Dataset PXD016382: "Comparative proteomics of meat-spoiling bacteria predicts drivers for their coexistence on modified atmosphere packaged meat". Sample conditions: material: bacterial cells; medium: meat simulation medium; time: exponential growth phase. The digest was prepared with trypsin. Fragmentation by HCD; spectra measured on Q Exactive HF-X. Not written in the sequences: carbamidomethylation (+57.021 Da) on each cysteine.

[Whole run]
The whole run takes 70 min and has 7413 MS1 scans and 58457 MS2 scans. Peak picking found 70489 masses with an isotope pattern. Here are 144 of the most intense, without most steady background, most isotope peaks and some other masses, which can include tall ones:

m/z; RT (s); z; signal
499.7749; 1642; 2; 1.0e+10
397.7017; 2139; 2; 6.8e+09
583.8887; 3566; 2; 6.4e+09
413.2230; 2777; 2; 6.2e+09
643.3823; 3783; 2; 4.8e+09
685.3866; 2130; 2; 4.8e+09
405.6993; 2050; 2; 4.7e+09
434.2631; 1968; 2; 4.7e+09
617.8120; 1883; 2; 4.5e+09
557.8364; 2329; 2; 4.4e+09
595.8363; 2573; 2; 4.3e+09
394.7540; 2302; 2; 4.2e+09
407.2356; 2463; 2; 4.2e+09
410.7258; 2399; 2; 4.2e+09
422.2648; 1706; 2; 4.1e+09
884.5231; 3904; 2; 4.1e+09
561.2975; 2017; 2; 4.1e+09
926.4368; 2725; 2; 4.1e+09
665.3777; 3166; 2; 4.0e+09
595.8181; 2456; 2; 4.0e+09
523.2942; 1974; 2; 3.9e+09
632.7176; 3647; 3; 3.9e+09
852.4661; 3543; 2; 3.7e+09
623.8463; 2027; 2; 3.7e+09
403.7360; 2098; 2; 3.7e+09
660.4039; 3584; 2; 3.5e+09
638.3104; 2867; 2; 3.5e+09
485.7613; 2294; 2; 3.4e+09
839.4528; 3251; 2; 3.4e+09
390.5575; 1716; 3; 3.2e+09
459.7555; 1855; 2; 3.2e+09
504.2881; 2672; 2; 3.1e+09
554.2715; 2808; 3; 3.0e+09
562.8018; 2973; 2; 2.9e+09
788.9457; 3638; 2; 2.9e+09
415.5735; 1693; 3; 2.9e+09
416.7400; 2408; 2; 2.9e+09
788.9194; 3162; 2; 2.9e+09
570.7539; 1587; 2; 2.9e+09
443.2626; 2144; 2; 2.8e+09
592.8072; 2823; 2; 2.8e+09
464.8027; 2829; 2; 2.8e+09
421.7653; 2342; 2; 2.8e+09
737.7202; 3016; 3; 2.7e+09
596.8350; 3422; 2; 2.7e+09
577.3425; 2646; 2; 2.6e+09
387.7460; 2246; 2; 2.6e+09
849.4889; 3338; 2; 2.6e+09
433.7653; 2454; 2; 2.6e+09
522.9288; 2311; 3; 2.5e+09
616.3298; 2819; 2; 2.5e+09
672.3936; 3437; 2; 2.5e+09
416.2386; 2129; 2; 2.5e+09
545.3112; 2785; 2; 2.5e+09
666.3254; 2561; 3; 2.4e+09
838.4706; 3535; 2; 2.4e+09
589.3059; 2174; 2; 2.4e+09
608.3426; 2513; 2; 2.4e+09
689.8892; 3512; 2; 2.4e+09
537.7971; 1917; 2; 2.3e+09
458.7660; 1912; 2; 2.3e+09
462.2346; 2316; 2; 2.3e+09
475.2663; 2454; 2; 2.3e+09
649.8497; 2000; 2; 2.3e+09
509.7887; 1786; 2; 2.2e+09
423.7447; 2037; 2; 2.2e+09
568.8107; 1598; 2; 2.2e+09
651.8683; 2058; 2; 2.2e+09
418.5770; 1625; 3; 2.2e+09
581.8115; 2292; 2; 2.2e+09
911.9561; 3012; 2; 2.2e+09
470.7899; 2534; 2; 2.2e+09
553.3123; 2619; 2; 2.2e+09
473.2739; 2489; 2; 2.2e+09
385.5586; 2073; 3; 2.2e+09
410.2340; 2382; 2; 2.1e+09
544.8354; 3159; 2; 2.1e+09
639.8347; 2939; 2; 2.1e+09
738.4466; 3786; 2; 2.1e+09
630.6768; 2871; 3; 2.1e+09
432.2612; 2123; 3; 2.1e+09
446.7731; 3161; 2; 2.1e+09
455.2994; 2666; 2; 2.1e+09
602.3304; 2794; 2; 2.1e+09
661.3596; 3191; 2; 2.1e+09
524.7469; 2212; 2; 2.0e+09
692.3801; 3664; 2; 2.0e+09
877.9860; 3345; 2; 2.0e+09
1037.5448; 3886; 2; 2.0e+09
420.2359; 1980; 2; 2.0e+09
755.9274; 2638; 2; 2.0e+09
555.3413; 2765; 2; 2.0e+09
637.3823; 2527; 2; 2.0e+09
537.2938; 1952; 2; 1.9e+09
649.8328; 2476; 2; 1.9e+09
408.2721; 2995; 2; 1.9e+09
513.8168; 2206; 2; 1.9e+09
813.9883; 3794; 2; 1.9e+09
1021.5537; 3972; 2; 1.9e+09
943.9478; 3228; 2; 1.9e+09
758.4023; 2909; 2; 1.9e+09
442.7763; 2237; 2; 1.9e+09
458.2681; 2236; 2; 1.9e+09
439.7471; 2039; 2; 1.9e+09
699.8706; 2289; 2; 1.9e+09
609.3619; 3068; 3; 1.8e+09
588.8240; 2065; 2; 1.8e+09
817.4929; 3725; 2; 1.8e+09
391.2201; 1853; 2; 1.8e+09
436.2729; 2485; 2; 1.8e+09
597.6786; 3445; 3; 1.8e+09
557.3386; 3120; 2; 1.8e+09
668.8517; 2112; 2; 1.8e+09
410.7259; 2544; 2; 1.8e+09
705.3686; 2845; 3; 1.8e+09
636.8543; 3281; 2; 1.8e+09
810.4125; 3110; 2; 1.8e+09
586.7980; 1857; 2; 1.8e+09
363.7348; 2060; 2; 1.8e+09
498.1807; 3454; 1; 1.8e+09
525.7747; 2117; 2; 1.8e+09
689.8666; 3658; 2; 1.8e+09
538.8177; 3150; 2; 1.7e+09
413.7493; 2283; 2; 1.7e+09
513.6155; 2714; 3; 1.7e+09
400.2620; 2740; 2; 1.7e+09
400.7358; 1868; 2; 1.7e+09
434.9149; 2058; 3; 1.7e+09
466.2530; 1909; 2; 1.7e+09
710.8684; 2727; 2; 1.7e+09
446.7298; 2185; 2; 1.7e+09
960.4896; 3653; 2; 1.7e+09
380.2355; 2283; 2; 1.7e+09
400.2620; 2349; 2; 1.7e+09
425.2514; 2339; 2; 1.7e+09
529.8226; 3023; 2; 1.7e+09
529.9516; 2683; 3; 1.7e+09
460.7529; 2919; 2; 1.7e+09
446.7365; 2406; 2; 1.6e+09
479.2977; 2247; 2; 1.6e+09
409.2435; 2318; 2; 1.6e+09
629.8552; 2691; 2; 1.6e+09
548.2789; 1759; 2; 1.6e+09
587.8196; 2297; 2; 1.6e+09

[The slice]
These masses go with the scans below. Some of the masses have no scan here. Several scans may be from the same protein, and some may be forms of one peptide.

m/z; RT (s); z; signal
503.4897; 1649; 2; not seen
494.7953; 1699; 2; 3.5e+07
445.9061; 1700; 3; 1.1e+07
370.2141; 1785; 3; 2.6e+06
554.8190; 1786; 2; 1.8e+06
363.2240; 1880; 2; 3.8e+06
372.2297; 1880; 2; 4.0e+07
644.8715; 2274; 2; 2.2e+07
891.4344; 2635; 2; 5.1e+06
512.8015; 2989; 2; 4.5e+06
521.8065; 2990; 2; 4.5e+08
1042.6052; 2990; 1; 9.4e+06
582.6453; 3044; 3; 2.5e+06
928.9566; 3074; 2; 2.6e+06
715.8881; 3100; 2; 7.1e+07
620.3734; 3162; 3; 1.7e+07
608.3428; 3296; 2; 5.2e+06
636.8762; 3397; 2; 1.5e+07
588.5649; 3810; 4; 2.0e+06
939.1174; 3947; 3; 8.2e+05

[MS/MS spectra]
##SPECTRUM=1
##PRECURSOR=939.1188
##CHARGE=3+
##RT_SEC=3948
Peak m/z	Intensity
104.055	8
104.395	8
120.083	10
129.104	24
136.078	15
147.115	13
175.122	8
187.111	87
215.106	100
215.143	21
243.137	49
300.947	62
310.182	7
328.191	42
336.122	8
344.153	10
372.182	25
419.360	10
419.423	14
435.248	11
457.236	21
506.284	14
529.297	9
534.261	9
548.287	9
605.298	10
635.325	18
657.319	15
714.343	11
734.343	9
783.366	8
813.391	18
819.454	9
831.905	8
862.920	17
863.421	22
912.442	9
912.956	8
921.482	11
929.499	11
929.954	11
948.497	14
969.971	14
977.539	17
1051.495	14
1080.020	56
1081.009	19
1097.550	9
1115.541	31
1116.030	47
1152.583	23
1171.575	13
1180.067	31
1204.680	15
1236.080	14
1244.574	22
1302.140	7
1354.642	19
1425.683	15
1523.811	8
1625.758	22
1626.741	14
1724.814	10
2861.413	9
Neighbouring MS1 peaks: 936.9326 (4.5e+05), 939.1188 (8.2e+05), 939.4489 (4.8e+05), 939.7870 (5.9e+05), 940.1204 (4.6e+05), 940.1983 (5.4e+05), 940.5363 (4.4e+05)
Peptide call: DVLEEAGYDVVAEASDGFEAIEACKK 99%
Fragment matches: imm(F) = 120.083 | y1-H2O = 129.104 | imm(Y) = 136.078 | y1 = 147.115 | a2 = 187.111 | b2 = 215.106 | internal LE-CO = 215.143 | internal LE = 243.137 | b3-H2O = 310.182 | b3 = 328.191 | internal GYD = 336.122 | internal LEE = 372.182 | y3 = 435.248 | b4 = 457.236 | y4 = 506.284 | y9^2 = 548.287 | y5 = 635.325 | b6 = 657.319 | b7 = 714.343 | y15^2 = 813.391 | y7 = 819.454 | y16^2 = 862.920 | y16^2 M+1 = 863.421 | y17^2 = 912.442 | y8 = 948.497 | y18^2 = 969.971 | y19^2 = 1051.495 | y20^2 = 1080.020 | y21^2 = 1115.541 | y10 = 1152.583 | y22^2 = 1180.067 | y23-NH3^2 = 1236.080 | y23^2 = 1244.574 | y12 = 1354.642 | y13 = 1425.683 | y15 = 1625.758 | y16 = 1724.814

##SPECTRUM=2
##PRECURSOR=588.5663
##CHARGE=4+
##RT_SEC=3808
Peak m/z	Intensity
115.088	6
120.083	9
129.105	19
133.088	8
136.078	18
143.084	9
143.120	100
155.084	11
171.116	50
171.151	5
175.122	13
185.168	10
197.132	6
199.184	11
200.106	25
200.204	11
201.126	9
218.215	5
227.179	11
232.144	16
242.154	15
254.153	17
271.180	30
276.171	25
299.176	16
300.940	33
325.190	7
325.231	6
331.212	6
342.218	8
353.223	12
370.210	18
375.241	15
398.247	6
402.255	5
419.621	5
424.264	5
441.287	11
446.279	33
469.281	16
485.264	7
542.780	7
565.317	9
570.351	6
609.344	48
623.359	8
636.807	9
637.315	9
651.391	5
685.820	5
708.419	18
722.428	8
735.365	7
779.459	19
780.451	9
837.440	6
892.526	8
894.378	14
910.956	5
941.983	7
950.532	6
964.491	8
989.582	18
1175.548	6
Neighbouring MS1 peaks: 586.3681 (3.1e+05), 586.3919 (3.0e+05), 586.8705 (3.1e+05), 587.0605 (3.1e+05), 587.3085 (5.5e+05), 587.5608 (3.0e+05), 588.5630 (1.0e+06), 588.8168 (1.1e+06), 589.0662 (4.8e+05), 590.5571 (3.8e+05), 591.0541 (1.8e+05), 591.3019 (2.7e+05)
Peptide call: not identified

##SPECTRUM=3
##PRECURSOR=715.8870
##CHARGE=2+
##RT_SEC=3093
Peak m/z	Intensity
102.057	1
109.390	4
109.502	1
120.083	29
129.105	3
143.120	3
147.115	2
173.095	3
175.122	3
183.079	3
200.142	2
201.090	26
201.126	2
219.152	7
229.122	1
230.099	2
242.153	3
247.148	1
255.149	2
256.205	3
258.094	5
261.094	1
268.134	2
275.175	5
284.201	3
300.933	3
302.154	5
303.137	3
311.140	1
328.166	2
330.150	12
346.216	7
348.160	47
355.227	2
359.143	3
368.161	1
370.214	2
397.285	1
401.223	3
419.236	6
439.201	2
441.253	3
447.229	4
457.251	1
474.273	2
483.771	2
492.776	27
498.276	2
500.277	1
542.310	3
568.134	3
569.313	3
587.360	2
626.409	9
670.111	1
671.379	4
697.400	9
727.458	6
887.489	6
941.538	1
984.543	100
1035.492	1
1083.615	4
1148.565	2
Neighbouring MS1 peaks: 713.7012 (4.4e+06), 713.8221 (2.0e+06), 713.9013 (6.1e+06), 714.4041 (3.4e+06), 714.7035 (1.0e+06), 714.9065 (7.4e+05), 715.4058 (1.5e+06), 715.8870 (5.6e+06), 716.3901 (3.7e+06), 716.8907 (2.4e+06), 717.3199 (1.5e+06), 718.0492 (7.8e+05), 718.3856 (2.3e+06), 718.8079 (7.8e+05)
Peptide call: EAFVPCTPAGIIR 99%
Fragment matches: a1 = 102.057 | imm(F) = 120.083 | a2 = 173.095 | y1 = 175.122 | b2-H2O = 183.079 | b2 = 201.090 | internal FV-CO = 219.152 | internal PC-CO = 230.099 | internal AGI = 242.153 | internal FV = 247.148 | internal PC = 258.094 | internal GII = 284.201 | b3-H2O = 330.150 | b3 = 348.160 | y7-H2O^2 = 355.227 | internal PCT = 359.143 | a4 = 419.236 | b4 = 447.229 | y9-H2O^2 = 483.771 | y9^2 = 492.776 | y10^2 = 542.310 | y6 = 626.409 | y7 = 727.458 | y8 = 887.489 | y9 = 984.543 | y10 = 1083.615

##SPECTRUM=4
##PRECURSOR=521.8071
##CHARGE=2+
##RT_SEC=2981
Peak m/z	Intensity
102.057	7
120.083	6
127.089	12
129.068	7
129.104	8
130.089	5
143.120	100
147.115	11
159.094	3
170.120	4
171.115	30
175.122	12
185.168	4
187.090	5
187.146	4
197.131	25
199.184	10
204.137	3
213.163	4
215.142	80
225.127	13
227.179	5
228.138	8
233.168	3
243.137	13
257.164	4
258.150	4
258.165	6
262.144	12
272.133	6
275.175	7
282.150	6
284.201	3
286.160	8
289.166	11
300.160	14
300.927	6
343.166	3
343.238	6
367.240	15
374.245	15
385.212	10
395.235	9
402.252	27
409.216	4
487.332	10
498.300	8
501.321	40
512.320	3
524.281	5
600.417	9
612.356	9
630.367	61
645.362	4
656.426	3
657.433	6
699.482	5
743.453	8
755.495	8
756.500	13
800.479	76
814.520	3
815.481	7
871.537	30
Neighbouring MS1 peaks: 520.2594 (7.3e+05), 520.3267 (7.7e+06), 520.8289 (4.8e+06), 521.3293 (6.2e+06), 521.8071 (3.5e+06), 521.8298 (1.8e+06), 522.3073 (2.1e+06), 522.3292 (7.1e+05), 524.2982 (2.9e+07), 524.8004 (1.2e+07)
Peptide call: EIGLEVLNR 99%
Fragment matches: a1 = 102.057 | y1 = 175.122 | a2 = 215.142 | b2-H2O = 225.127 | b2 = 243.137 | b3-H2O = 282.150 | internal IGL = 284.201 | y2 = 289.166 | b3 = 300.160 | b4-H2O = 395.235 | y3 = 402.252 | y4 = 501.321 | b5-H2O = 524.281 | y5-H2O = 612.356 | y5 = 630.367 | y6 = 743.453 | y7 = 800.479

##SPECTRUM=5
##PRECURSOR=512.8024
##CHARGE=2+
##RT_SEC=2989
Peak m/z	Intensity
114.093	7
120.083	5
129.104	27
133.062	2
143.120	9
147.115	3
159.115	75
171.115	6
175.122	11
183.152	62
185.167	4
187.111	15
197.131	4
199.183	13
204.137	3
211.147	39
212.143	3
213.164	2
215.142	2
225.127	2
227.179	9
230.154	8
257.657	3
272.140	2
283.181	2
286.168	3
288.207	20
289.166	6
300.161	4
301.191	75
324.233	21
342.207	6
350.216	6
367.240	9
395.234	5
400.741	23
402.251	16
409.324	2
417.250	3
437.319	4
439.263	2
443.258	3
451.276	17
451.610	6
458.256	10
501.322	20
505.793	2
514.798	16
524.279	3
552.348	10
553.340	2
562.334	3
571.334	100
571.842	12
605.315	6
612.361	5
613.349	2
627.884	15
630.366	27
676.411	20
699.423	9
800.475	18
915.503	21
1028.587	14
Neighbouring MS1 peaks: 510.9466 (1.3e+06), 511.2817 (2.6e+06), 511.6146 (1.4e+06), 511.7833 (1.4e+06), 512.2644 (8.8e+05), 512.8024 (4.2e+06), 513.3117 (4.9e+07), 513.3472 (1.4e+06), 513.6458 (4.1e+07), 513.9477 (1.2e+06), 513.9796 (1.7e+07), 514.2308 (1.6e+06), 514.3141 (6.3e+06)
Against scan 4, this peptide measures about 18.01 Da lighter. Recurring here: that scan's y1, y2, y3, y4, y5 and y7. Moved by the same mass: that scan's b2 to 225.127.
Peptide call: (-18.01)-EIGLEVLNR 75%
Fragment matches: y1 = 175.122 | a2 = 197.131 | b2 = 225.127 | y2-NH3 = 272.140 | y2 = 289.166 | a4 = 367.240 | b4 = 395.234 | y7^2 = 400.741 | y3 = 402.251 | y4 = 501.322 | b5 = 524.279 | y5-H2O = 612.361 | y5 = 630.366 | y7 = 800.475

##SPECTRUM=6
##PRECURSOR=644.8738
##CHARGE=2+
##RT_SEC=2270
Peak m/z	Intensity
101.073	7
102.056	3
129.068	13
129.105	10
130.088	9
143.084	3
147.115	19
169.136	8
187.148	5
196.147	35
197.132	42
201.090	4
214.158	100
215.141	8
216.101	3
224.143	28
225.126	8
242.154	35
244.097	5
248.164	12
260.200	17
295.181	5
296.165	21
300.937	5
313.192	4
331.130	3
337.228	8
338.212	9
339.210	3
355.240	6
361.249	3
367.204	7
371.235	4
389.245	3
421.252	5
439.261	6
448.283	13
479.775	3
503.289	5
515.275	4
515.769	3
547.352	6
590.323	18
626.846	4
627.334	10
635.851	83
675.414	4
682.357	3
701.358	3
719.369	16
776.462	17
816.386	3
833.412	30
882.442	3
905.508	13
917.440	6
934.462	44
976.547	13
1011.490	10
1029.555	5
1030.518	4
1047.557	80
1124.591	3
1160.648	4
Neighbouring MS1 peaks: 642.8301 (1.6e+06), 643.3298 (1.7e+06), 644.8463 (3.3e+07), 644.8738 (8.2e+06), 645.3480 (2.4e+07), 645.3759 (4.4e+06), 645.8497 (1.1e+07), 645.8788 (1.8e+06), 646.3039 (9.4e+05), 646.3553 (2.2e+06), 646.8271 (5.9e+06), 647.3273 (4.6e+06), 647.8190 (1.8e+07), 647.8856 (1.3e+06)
Peptide call: QIAAETQVSITK 90%
Fragment matches: a1 = 101.073 | imm(E) = 102.056 | y1-H2O = 129.105 | y1-NH3 = 130.088 | internal AA = 143.084 | y1 = 147.115 | internal IT-CO = 187.148 | internal IT-H2O = 197.132 | internal AE = 201.090 | a2 = 214.158 | internal IT = 215.141 | b2-H2O = 224.143 | b2-NH3 = 225.126 | b2 = 242.154 | y2 = 248.164 | b3-H2O = 295.181 | b3-NH3 = 296.165 | b3 = 313.192 | y6^2 = 338.212 | y3 = 361.249 | b4-NH3 = 367.204 | y4 = 448.283 | y9-H2O^2 = 479.775 | y5 = 547.352 | y6 = 675.414 | y7 = 776.462 | y8 = 905.508 | y9 = 976.547
Further peaks fit a co-eluting peptide: QILTNESNELK (2+, m/z 644.85): y2 = 260.200 | b3 = 355.240 | y3 = 389.245 | y4 = 503.289 | y5 = 590.323 | y6 = 719.369 | y7 = 833.412 | y8 = 934.462

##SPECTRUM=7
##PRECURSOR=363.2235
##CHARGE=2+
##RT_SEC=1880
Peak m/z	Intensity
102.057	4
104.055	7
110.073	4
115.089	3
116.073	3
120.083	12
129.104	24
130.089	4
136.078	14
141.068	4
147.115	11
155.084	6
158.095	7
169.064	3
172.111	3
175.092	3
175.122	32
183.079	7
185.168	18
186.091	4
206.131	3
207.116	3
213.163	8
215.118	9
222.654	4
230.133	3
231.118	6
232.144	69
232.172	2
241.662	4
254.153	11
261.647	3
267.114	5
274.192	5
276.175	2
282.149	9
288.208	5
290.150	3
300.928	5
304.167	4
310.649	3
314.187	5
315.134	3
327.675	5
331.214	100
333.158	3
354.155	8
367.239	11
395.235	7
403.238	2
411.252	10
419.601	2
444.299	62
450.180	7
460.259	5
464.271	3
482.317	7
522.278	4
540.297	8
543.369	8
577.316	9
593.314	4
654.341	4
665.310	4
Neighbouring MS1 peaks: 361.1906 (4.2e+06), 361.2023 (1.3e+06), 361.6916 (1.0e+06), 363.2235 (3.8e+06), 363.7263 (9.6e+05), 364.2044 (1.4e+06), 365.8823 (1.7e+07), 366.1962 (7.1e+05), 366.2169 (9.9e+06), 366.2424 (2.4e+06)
Peptide call: (-18.01)-EAVIVGR 75%
Fragment matches: imm(E) = 102.057 | a2 = 155.084 | y1-NH3 = 158.095 | y1 = 175.122 | b2 = 183.079 | internal VI-CO = 185.168 | internal VI = 213.163 | y2-NH3 = 215.118 | y4^2 = 222.654 | y2 = 232.144 | a3 = 254.153 | b3 = 282.149 | y3-NH3 = 314.187 | y3 = 331.214 | a4 = 367.239 | b4 = 395.235 | y4 = 444.299 | y5 = 543.369

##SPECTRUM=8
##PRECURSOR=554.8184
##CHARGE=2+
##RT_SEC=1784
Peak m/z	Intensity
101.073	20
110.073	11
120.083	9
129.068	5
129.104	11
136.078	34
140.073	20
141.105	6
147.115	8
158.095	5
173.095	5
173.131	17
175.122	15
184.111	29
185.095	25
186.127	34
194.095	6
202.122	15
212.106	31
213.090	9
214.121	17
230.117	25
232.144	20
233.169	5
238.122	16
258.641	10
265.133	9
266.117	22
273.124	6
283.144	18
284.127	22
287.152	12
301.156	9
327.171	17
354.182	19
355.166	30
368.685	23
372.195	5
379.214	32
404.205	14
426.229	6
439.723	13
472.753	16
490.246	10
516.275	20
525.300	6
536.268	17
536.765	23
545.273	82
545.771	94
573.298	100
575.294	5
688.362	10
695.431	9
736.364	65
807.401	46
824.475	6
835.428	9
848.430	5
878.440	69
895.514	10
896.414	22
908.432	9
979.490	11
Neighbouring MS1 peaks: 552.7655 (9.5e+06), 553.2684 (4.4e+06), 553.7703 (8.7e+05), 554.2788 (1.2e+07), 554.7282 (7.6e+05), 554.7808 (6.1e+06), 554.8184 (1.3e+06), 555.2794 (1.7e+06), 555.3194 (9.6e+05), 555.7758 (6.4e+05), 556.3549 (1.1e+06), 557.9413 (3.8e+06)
Peptide call: VNAEVQLHAK 90%
Fragment matches: imm(Q) = 101.073 | imm(H) = 110.073 | y1-H2O = 129.104 | y1 = 147.115 | a2 = 186.127 | b2 = 214.121 | b9-H2O^2 = 472.753 | y6 = 695.431 | y7 = 824.475 | y8 = 895.514
Further peaks fit a co-eluting peptide: QTAAYGHFGR (2+, m/z 554.28): y1 = 175.122 | b2 = 230.117 | y2 = 232.144 | b3 = 301.156 | b4 = 372.195 | y3 = 379.214 | y4 = 516.275 | y5 = 573.298 | y6 = 736.364 | y7 = 807.401 | y8 = 878.440 | y9 = 979.490

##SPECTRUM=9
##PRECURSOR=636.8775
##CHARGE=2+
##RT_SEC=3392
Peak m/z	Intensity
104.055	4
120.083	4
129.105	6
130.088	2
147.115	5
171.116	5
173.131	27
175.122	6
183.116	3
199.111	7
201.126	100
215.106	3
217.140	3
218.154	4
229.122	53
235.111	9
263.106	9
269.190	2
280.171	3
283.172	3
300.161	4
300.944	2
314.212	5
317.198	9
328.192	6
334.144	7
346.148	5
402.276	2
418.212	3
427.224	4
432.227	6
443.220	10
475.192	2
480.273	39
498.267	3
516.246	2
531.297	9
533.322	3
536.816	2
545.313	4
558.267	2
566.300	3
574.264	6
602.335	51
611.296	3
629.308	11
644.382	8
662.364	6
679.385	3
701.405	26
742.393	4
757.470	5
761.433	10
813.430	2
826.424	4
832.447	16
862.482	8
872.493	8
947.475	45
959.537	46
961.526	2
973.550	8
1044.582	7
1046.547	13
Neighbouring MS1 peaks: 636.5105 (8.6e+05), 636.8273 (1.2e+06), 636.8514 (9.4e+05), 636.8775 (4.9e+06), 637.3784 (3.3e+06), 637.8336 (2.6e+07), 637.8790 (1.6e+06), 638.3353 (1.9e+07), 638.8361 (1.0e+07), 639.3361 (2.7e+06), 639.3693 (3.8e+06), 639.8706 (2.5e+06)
Peptide call: SLIPTVEMAIAK 99%
Fragment matches: imm(M) = 104.055 | y1-H2O = 129.105 | y1-NH3 = 130.088 | y1 = 147.115 | a2 = 173.131 | b2-H2O = 183.116 | b2 = 201.126 | y2 = 218.154 | b3 = 314.212 | y4 = 402.276 | internal PTVE = 427.224 | y9^2 = 480.273 | y5 = 533.322 | y10^2 = 536.816 | internal PTVEM = 558.267 | internal PTVEMA = 629.308 | y6 = 662.364 | y7 = 761.433 | y8 = 862.482 | y9 = 959.537
Further peaks fit a co-eluting peptide: DLVDMVGLDAAR (2+, m/z 637.83): y1 = 175.122 | b2 = 229.122 | y3 = 317.198 | b3 = 328.192 | y4 = 432.227 | b4 = 443.220 | y5 = 545.313 | b5 = 574.264 | y6 = 602.335 | y7 = 701.405 | y8 = 832.447 | y9 = 947.475 | y10 = 1046.547

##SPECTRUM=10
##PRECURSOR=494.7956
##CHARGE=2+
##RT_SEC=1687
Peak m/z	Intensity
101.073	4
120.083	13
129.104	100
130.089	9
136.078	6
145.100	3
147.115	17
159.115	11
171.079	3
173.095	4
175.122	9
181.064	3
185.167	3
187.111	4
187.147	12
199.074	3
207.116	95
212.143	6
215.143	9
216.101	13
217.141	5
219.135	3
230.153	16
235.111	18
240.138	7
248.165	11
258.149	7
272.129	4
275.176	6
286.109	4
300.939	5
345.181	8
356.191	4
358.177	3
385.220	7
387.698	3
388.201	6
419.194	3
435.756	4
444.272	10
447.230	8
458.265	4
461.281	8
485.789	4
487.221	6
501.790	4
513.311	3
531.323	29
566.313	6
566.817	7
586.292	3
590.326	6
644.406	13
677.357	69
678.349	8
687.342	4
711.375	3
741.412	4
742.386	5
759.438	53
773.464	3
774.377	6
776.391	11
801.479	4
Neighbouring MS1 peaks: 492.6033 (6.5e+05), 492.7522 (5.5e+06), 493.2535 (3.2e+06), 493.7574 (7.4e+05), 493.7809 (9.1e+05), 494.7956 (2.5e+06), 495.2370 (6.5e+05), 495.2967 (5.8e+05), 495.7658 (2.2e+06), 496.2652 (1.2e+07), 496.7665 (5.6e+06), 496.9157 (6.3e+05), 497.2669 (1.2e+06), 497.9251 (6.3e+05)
Peptide call: TKDLPSVTK 99%
Fragment matches: y1-H2O = 129.104 | y1-NH3 = 130.089 | y1 = 147.115 | b2-H2O = 212.143 | b2 = 230.153 | y2 = 248.165 | b3 = 345.181 | y8-NH3^2 = 435.756 | y8^2 = 444.272 | b4 = 458.265 | precursor-H2O^2 = 485.789 | y5-H2O = 513.311 | y5 = 531.323 | y6 = 644.406 | b7 = 741.412 | y7 = 759.438

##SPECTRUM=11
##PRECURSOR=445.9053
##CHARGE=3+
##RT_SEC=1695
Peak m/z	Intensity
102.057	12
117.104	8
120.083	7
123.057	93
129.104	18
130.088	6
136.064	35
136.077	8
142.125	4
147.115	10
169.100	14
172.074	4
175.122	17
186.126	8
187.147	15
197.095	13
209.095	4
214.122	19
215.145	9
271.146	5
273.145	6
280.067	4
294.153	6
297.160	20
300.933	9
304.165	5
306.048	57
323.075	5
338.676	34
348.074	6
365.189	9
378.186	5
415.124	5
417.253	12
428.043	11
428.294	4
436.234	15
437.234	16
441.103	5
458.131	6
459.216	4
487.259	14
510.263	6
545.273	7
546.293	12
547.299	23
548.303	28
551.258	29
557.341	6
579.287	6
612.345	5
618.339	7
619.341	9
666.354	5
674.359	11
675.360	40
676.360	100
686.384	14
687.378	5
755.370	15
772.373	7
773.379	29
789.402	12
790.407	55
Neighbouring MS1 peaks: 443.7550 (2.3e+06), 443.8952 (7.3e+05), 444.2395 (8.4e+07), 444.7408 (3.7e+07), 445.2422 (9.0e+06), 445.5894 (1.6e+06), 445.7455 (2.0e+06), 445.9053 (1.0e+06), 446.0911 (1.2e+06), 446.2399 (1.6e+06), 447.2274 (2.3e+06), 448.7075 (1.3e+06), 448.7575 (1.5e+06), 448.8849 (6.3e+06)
Peptide call: TTLSQTSAIEER 75%
Fragment matches: y1 = 175.122 | y2 = 304.165 | y4 = 546.293 | b8-H2O = 772.373 | b8-NH3 = 773.379 | b8 = 790.407

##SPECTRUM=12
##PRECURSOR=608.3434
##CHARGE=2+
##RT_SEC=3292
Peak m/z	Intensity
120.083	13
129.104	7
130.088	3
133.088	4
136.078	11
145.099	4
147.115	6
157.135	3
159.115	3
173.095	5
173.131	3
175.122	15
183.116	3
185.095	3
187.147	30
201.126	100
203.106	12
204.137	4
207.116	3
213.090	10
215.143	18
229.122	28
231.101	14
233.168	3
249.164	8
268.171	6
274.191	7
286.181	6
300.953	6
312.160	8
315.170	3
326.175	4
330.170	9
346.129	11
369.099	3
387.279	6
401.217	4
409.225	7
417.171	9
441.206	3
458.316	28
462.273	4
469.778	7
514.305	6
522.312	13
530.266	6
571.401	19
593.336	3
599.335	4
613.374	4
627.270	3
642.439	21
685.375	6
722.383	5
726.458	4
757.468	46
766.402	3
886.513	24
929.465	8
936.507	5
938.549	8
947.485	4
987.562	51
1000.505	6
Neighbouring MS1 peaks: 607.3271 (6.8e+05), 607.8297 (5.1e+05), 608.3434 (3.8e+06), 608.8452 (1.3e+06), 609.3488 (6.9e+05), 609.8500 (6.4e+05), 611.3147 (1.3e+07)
Peptide call: DITEDAIAIVR 99%
Fragment matches: y1 = 175.122 | internal IT-CO = 187.147 | a2 = 201.126 | internal TE-CO = 203.106 | internal TE-H2O = 213.090 | internal IT = 215.143 | b2 = 229.122 | internal TE = 231.101 | y2 = 274.191 | b3-H2O = 312.160 | b3 = 330.170 | internal TED = 346.129 | y3 = 387.279 | internal TEDA = 417.171 | b4-H2O = 441.206 | y4 = 458.316 | y5 = 571.401 | precursor-H2O^2 = 599.335 | b6-H2O = 627.270 | y6 = 642.439 | y7 = 757.468 | y8 = 886.513 | y9 = 987.562

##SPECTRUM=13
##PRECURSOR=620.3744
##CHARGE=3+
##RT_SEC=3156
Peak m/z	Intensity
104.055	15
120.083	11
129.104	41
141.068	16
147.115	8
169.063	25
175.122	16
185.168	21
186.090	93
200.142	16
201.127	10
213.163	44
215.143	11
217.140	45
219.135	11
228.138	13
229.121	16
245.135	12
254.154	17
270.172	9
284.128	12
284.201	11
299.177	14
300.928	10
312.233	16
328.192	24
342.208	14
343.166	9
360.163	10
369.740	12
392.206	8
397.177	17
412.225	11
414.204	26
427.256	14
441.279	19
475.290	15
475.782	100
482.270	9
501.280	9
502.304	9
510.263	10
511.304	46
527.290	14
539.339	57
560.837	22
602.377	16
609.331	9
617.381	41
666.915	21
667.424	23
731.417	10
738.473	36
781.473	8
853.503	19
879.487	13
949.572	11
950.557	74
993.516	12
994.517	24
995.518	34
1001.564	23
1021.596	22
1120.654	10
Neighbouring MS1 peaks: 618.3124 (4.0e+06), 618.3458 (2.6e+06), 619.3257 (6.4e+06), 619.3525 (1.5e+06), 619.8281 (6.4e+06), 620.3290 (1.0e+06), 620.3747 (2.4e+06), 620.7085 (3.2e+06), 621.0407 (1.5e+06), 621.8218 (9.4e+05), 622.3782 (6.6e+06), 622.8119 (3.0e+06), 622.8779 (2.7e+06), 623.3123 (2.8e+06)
Peptide call: ANLDLVLVAPN(+0.98)AKPPVAR 99%
Fragment matches: b2-NH3 = 169.063 | y1 = 175.122 | internal LV-CO = 185.168 | b2 = 186.090 | internal AK = 200.142 | internal LD-CO = 201.127 | internal LV = 213.163 | internal NL = 228.138 | internal LD = 229.121 | y5^2 = 270.172 | internal APN(+0.98) = 284.128 | internal LVA = 284.201 | b3 = 299.177 | internal VLV = 312.233 | internal DLV = 328.192 | internal LDL = 342.208 | internal NLD = 343.166 | y7^2 = 369.740 | b4-NH3 = 397.177 | internal PN(+0.98)AK = 412.225 | b4 = 414.204 | y8^2 = 427.256 | internal LDLV = 441.279 | y9^2 = 475.782 | b5-NH3 = 510.263 | y10^2 = 511.304 | b5 = 527.290 | y5 = 539.339 | y11^2 = 560.837 | b6-NH3 = 609.331 | y12^2 = 617.381 | y13^2 = 666.915 | y7 = 738.473 | y8 = 853.503 | y9 = 950.557 | y10 = 1021.596 | y11 = 1120.654

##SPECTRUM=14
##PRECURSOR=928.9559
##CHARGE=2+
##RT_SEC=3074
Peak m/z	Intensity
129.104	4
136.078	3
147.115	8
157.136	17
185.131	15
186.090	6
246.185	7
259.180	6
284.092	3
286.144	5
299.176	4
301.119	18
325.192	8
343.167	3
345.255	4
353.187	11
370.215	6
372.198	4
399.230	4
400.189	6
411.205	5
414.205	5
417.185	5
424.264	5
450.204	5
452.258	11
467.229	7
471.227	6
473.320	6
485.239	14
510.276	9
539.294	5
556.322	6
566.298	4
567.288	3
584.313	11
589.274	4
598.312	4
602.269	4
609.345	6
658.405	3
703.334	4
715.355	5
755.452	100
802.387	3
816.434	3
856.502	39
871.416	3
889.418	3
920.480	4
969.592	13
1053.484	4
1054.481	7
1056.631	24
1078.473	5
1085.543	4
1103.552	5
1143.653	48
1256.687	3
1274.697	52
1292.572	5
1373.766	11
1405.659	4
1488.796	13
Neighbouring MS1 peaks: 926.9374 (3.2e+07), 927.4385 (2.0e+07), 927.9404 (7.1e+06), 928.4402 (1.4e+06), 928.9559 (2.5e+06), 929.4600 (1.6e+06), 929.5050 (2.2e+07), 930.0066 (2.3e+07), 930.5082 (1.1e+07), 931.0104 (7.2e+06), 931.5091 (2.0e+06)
Peptide call: (-17.03)-QGAIVIDVGMDRDENNK 90%
Fragment matches: y1-H2O = 129.104 | y1 = 147.115 | a4 = 325.192 | b4 = 353.187 | a5 = 424.264 | b5 = 452.258 | y10^2 = 589.274 | y12^2 = 703.334 | y9 = 1078.473 | y11 = 1292.572 | y12 = 1405.659
Further peaks fit a co-eluting peptide: AIGQDVMSSLTPGQQVVK (2+, m/z 929.51): b2 = 185.131 | y2 = 246.185 | y3 = 345.255 | b4 = 370.215 | b5 = 485.239 | b6 = 584.313 | b7 = 715.355 | y7 = 755.452 | b8 = 802.387 | y8 = 856.502 | b9 = 889.418 | y9 = 969.592 | b11 = 1103.552 | y11 = 1143.653 | y12 = 1274.697 | y13 = 1373.766 | y14 = 1488.796

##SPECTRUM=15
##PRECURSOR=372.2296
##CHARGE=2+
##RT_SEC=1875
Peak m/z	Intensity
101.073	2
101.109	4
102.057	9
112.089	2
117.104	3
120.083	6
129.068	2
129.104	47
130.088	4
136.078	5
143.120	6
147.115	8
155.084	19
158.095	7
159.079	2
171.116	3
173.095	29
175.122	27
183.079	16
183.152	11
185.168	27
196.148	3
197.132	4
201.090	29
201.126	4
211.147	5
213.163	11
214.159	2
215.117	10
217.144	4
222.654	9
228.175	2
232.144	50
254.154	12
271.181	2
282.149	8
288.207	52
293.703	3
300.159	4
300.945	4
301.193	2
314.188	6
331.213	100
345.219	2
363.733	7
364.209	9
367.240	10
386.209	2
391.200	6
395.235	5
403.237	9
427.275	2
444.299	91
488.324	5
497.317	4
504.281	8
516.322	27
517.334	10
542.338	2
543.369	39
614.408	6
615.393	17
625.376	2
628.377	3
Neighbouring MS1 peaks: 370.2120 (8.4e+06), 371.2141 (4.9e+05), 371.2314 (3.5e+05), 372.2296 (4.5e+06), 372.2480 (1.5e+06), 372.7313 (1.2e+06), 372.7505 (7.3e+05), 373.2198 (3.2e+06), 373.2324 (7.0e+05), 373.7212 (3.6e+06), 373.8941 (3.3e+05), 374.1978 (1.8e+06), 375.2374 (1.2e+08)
Peptide call: EAVIVGR 99%
Fragment matches: a1 = 102.057 | imm(R-NH3) = 112.089 | internal AV-CO = 143.120 | y1-NH3 = 158.095 | internal AV = 171.116 | a2 = 173.095 | y1 = 175.122 | b2-H2O = 183.079 | internal VI-CO = 185.168 | b2 = 201.090 | internal VI = 213.163 | y2-NH3 = 215.117 | y4^2 = 222.654 | y2 = 232.144 | b3-H2O = 282.149 | b3 = 300.159 | y3-NH3 = 314.188 | y3 = 331.213 | b4-H2O = 395.235 | y4-NH3 = 427.275 | y4 = 444.299 | y5 = 543.369 | y6 = 614.408

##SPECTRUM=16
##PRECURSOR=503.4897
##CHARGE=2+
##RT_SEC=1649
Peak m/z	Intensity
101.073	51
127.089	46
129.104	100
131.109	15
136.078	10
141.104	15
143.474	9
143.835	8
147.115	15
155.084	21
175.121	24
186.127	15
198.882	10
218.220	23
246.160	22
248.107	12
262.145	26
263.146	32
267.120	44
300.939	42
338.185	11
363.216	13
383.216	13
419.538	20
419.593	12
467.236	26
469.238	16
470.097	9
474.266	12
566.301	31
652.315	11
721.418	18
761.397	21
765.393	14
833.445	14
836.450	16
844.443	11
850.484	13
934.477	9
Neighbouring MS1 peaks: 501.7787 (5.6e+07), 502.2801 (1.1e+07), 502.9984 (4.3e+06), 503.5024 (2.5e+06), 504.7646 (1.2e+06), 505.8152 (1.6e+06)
Peptide call: not identified

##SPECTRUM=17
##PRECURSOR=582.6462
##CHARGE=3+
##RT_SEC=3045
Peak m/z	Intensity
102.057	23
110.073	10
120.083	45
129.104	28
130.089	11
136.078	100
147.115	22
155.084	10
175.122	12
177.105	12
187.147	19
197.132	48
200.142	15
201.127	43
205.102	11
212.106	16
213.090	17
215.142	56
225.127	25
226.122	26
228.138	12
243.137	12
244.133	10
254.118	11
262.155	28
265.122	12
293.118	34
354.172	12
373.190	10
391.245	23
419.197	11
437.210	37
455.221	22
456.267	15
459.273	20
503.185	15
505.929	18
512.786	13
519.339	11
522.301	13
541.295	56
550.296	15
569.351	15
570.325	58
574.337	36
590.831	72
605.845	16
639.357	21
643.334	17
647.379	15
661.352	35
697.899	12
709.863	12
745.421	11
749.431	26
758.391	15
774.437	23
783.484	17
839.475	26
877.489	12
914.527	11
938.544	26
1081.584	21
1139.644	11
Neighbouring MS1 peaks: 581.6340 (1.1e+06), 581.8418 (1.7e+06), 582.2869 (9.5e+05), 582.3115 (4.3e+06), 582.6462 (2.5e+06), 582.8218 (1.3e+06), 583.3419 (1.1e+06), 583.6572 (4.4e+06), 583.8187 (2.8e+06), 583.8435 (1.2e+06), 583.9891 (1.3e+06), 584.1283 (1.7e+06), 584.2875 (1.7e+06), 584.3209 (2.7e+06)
Peptide call: ELYEAPGAMTLITAHK at M+1 90%
Fragment matches: a1 = 102.057 | imm(H) = 110.073 | y1-H2O = 129.104 | y1-NH3 = 130.089 | imm(Y) = 136.078 | y1 = 147.115 | a2 = 215.142 | b2-H2O = 225.127 | internal APG = 226.122 | b2 = 243.137 | y4 = 456.267 | internal MTLI = 459.273 | y5 = 569.351 | y11^2 = 570.325 | y12^2 = 605.845 | y7 = 783.484 | y8 = 914.527 | y11 = 1139.644

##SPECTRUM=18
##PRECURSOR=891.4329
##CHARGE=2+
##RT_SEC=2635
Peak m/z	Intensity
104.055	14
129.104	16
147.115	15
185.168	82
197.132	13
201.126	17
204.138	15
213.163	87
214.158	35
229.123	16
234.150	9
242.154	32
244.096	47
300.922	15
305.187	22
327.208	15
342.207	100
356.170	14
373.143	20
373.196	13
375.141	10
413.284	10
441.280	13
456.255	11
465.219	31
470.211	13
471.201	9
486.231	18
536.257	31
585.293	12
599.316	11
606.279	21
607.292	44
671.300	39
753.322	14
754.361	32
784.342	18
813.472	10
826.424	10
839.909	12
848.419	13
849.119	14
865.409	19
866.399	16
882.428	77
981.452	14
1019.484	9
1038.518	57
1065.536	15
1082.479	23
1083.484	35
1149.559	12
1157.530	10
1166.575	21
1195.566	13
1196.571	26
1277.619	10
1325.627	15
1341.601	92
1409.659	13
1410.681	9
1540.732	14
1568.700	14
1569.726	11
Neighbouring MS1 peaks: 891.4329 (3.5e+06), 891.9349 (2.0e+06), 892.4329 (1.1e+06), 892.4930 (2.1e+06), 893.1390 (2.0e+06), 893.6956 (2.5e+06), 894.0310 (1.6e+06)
Peptide call: QLMDQQGVQFAACTGK 99%
Fragment matches: imm(M) = 104.055 | y1-H2O = 129.104 | y1 = 147.115 | y2 = 204.138 | a2 = 214.158 | b2 = 242.154 | y3 = 305.187 | b3-NH3 = 356.170 | b3 = 373.196 | internal MDQ = 375.141 | y4 = 465.219 | b4-H2O = 470.211 | b4-NH3 = 471.201 | y5 = 536.257 | y6 = 607.292 | y7 = 754.361 | b7-NH3 = 784.342 | y8-NH3 = 865.409 | y8 = 882.428 | y10 = 1038.518 | y11-NH3 = 1149.559 | y11 = 1166.575 | y12-NH3 = 1277.619 | y13 = 1409.659
Further peaks fit a co-eluting peptide: IVNEELTDLM(+15.99)GGEESK (2+, m/z 890.43): b2 = 213.163 | y2 = 234.150 | b3 = 327.208 | b4 = 456.255 | b5 = 585.293 | y6 = 606.279 | y7 = 753.322 | y8 = 866.399 | y10 = 1082.479 | y11 = 1195.566

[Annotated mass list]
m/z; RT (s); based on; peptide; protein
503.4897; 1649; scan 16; unlabelled; -
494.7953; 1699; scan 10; TKDLPSVTK; folD
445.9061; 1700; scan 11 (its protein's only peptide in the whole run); TTLSQTSAIEER (uncertain); Alkyl hydroperoxide reductase protein F (A0ABM9UZA8), if the peptide is right (rests on one peptide)
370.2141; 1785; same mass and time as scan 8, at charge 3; VNAEVQLHAK; argG
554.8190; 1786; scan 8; VNAEVQLHAK; argG
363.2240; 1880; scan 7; (-18.01)-EAVIVGR (uncertain); folD, if the peptide is right
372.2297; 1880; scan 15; EAVIVGR; folD
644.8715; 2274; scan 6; QIAAETQVSITK; folD
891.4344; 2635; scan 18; QLMDQQGVQFAACTGK; Putative hydrolase (A0A2X0SE46)
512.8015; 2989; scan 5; (-18.01)-EIGLEVLNR (uncertain); infC, if the peptide is right
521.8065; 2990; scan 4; EIGLEVLNR; infC
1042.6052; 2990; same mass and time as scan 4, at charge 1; EIGLEVLNR; infC
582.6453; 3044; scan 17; ELYEAPGAMTLITAHK at M+1; argG
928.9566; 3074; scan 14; (-17.03)-QGAIVIDVGMDRDENNK; folD
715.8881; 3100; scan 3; EAFVPCTPAGIIR; folD
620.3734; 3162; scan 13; ANLDLVLVAPN(+0.98)AKPPVAR; infC
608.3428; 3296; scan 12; DITEDAIAIVR; Putative hydrolase (A0A2X0SE46)
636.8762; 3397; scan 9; SLIPTVEMAIAK; eutV
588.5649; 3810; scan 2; unlabelled; -
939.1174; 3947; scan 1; DVLEEAGYDVVAEASDGFEAIEACKK; eutV

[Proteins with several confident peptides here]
- Scans 1 and 9: 2 peptides of Response regulator (eutV, A0A1D2L2J6). These scans cover residues 20-45 and 110-121 of its 190 residues.
- Scans 3, 6, 10, 14 and 15: 5 peptides of Bifunctional protein FolD (folD, A0A1D2L758). These scans cover residues 9-20, 135-147, 160-166, 192-200 and 222-238 of its 283 residues. Scan 7 may belong here too.
- Scans 4 and 13: 2 peptides of Translation initiation factor IF-3 (infC, A0A291KE11). These scans cover residues 65-82 and 155-163 of its 194 residues. Scan 5 may belong here too.
- Scans 8 and 17: 2 peptides of Argininosuccinate synthase (argG, A0A1D2L779). These scans cover residues 269-284 and 390-399 of its 404 residues.
- Scans 12 and 18: 2 peptides of Putative hydrolase (BTBSAS_80102, A0A2X0SE46). These scans cover residues 30-45 and 117-127 of its 269 residues.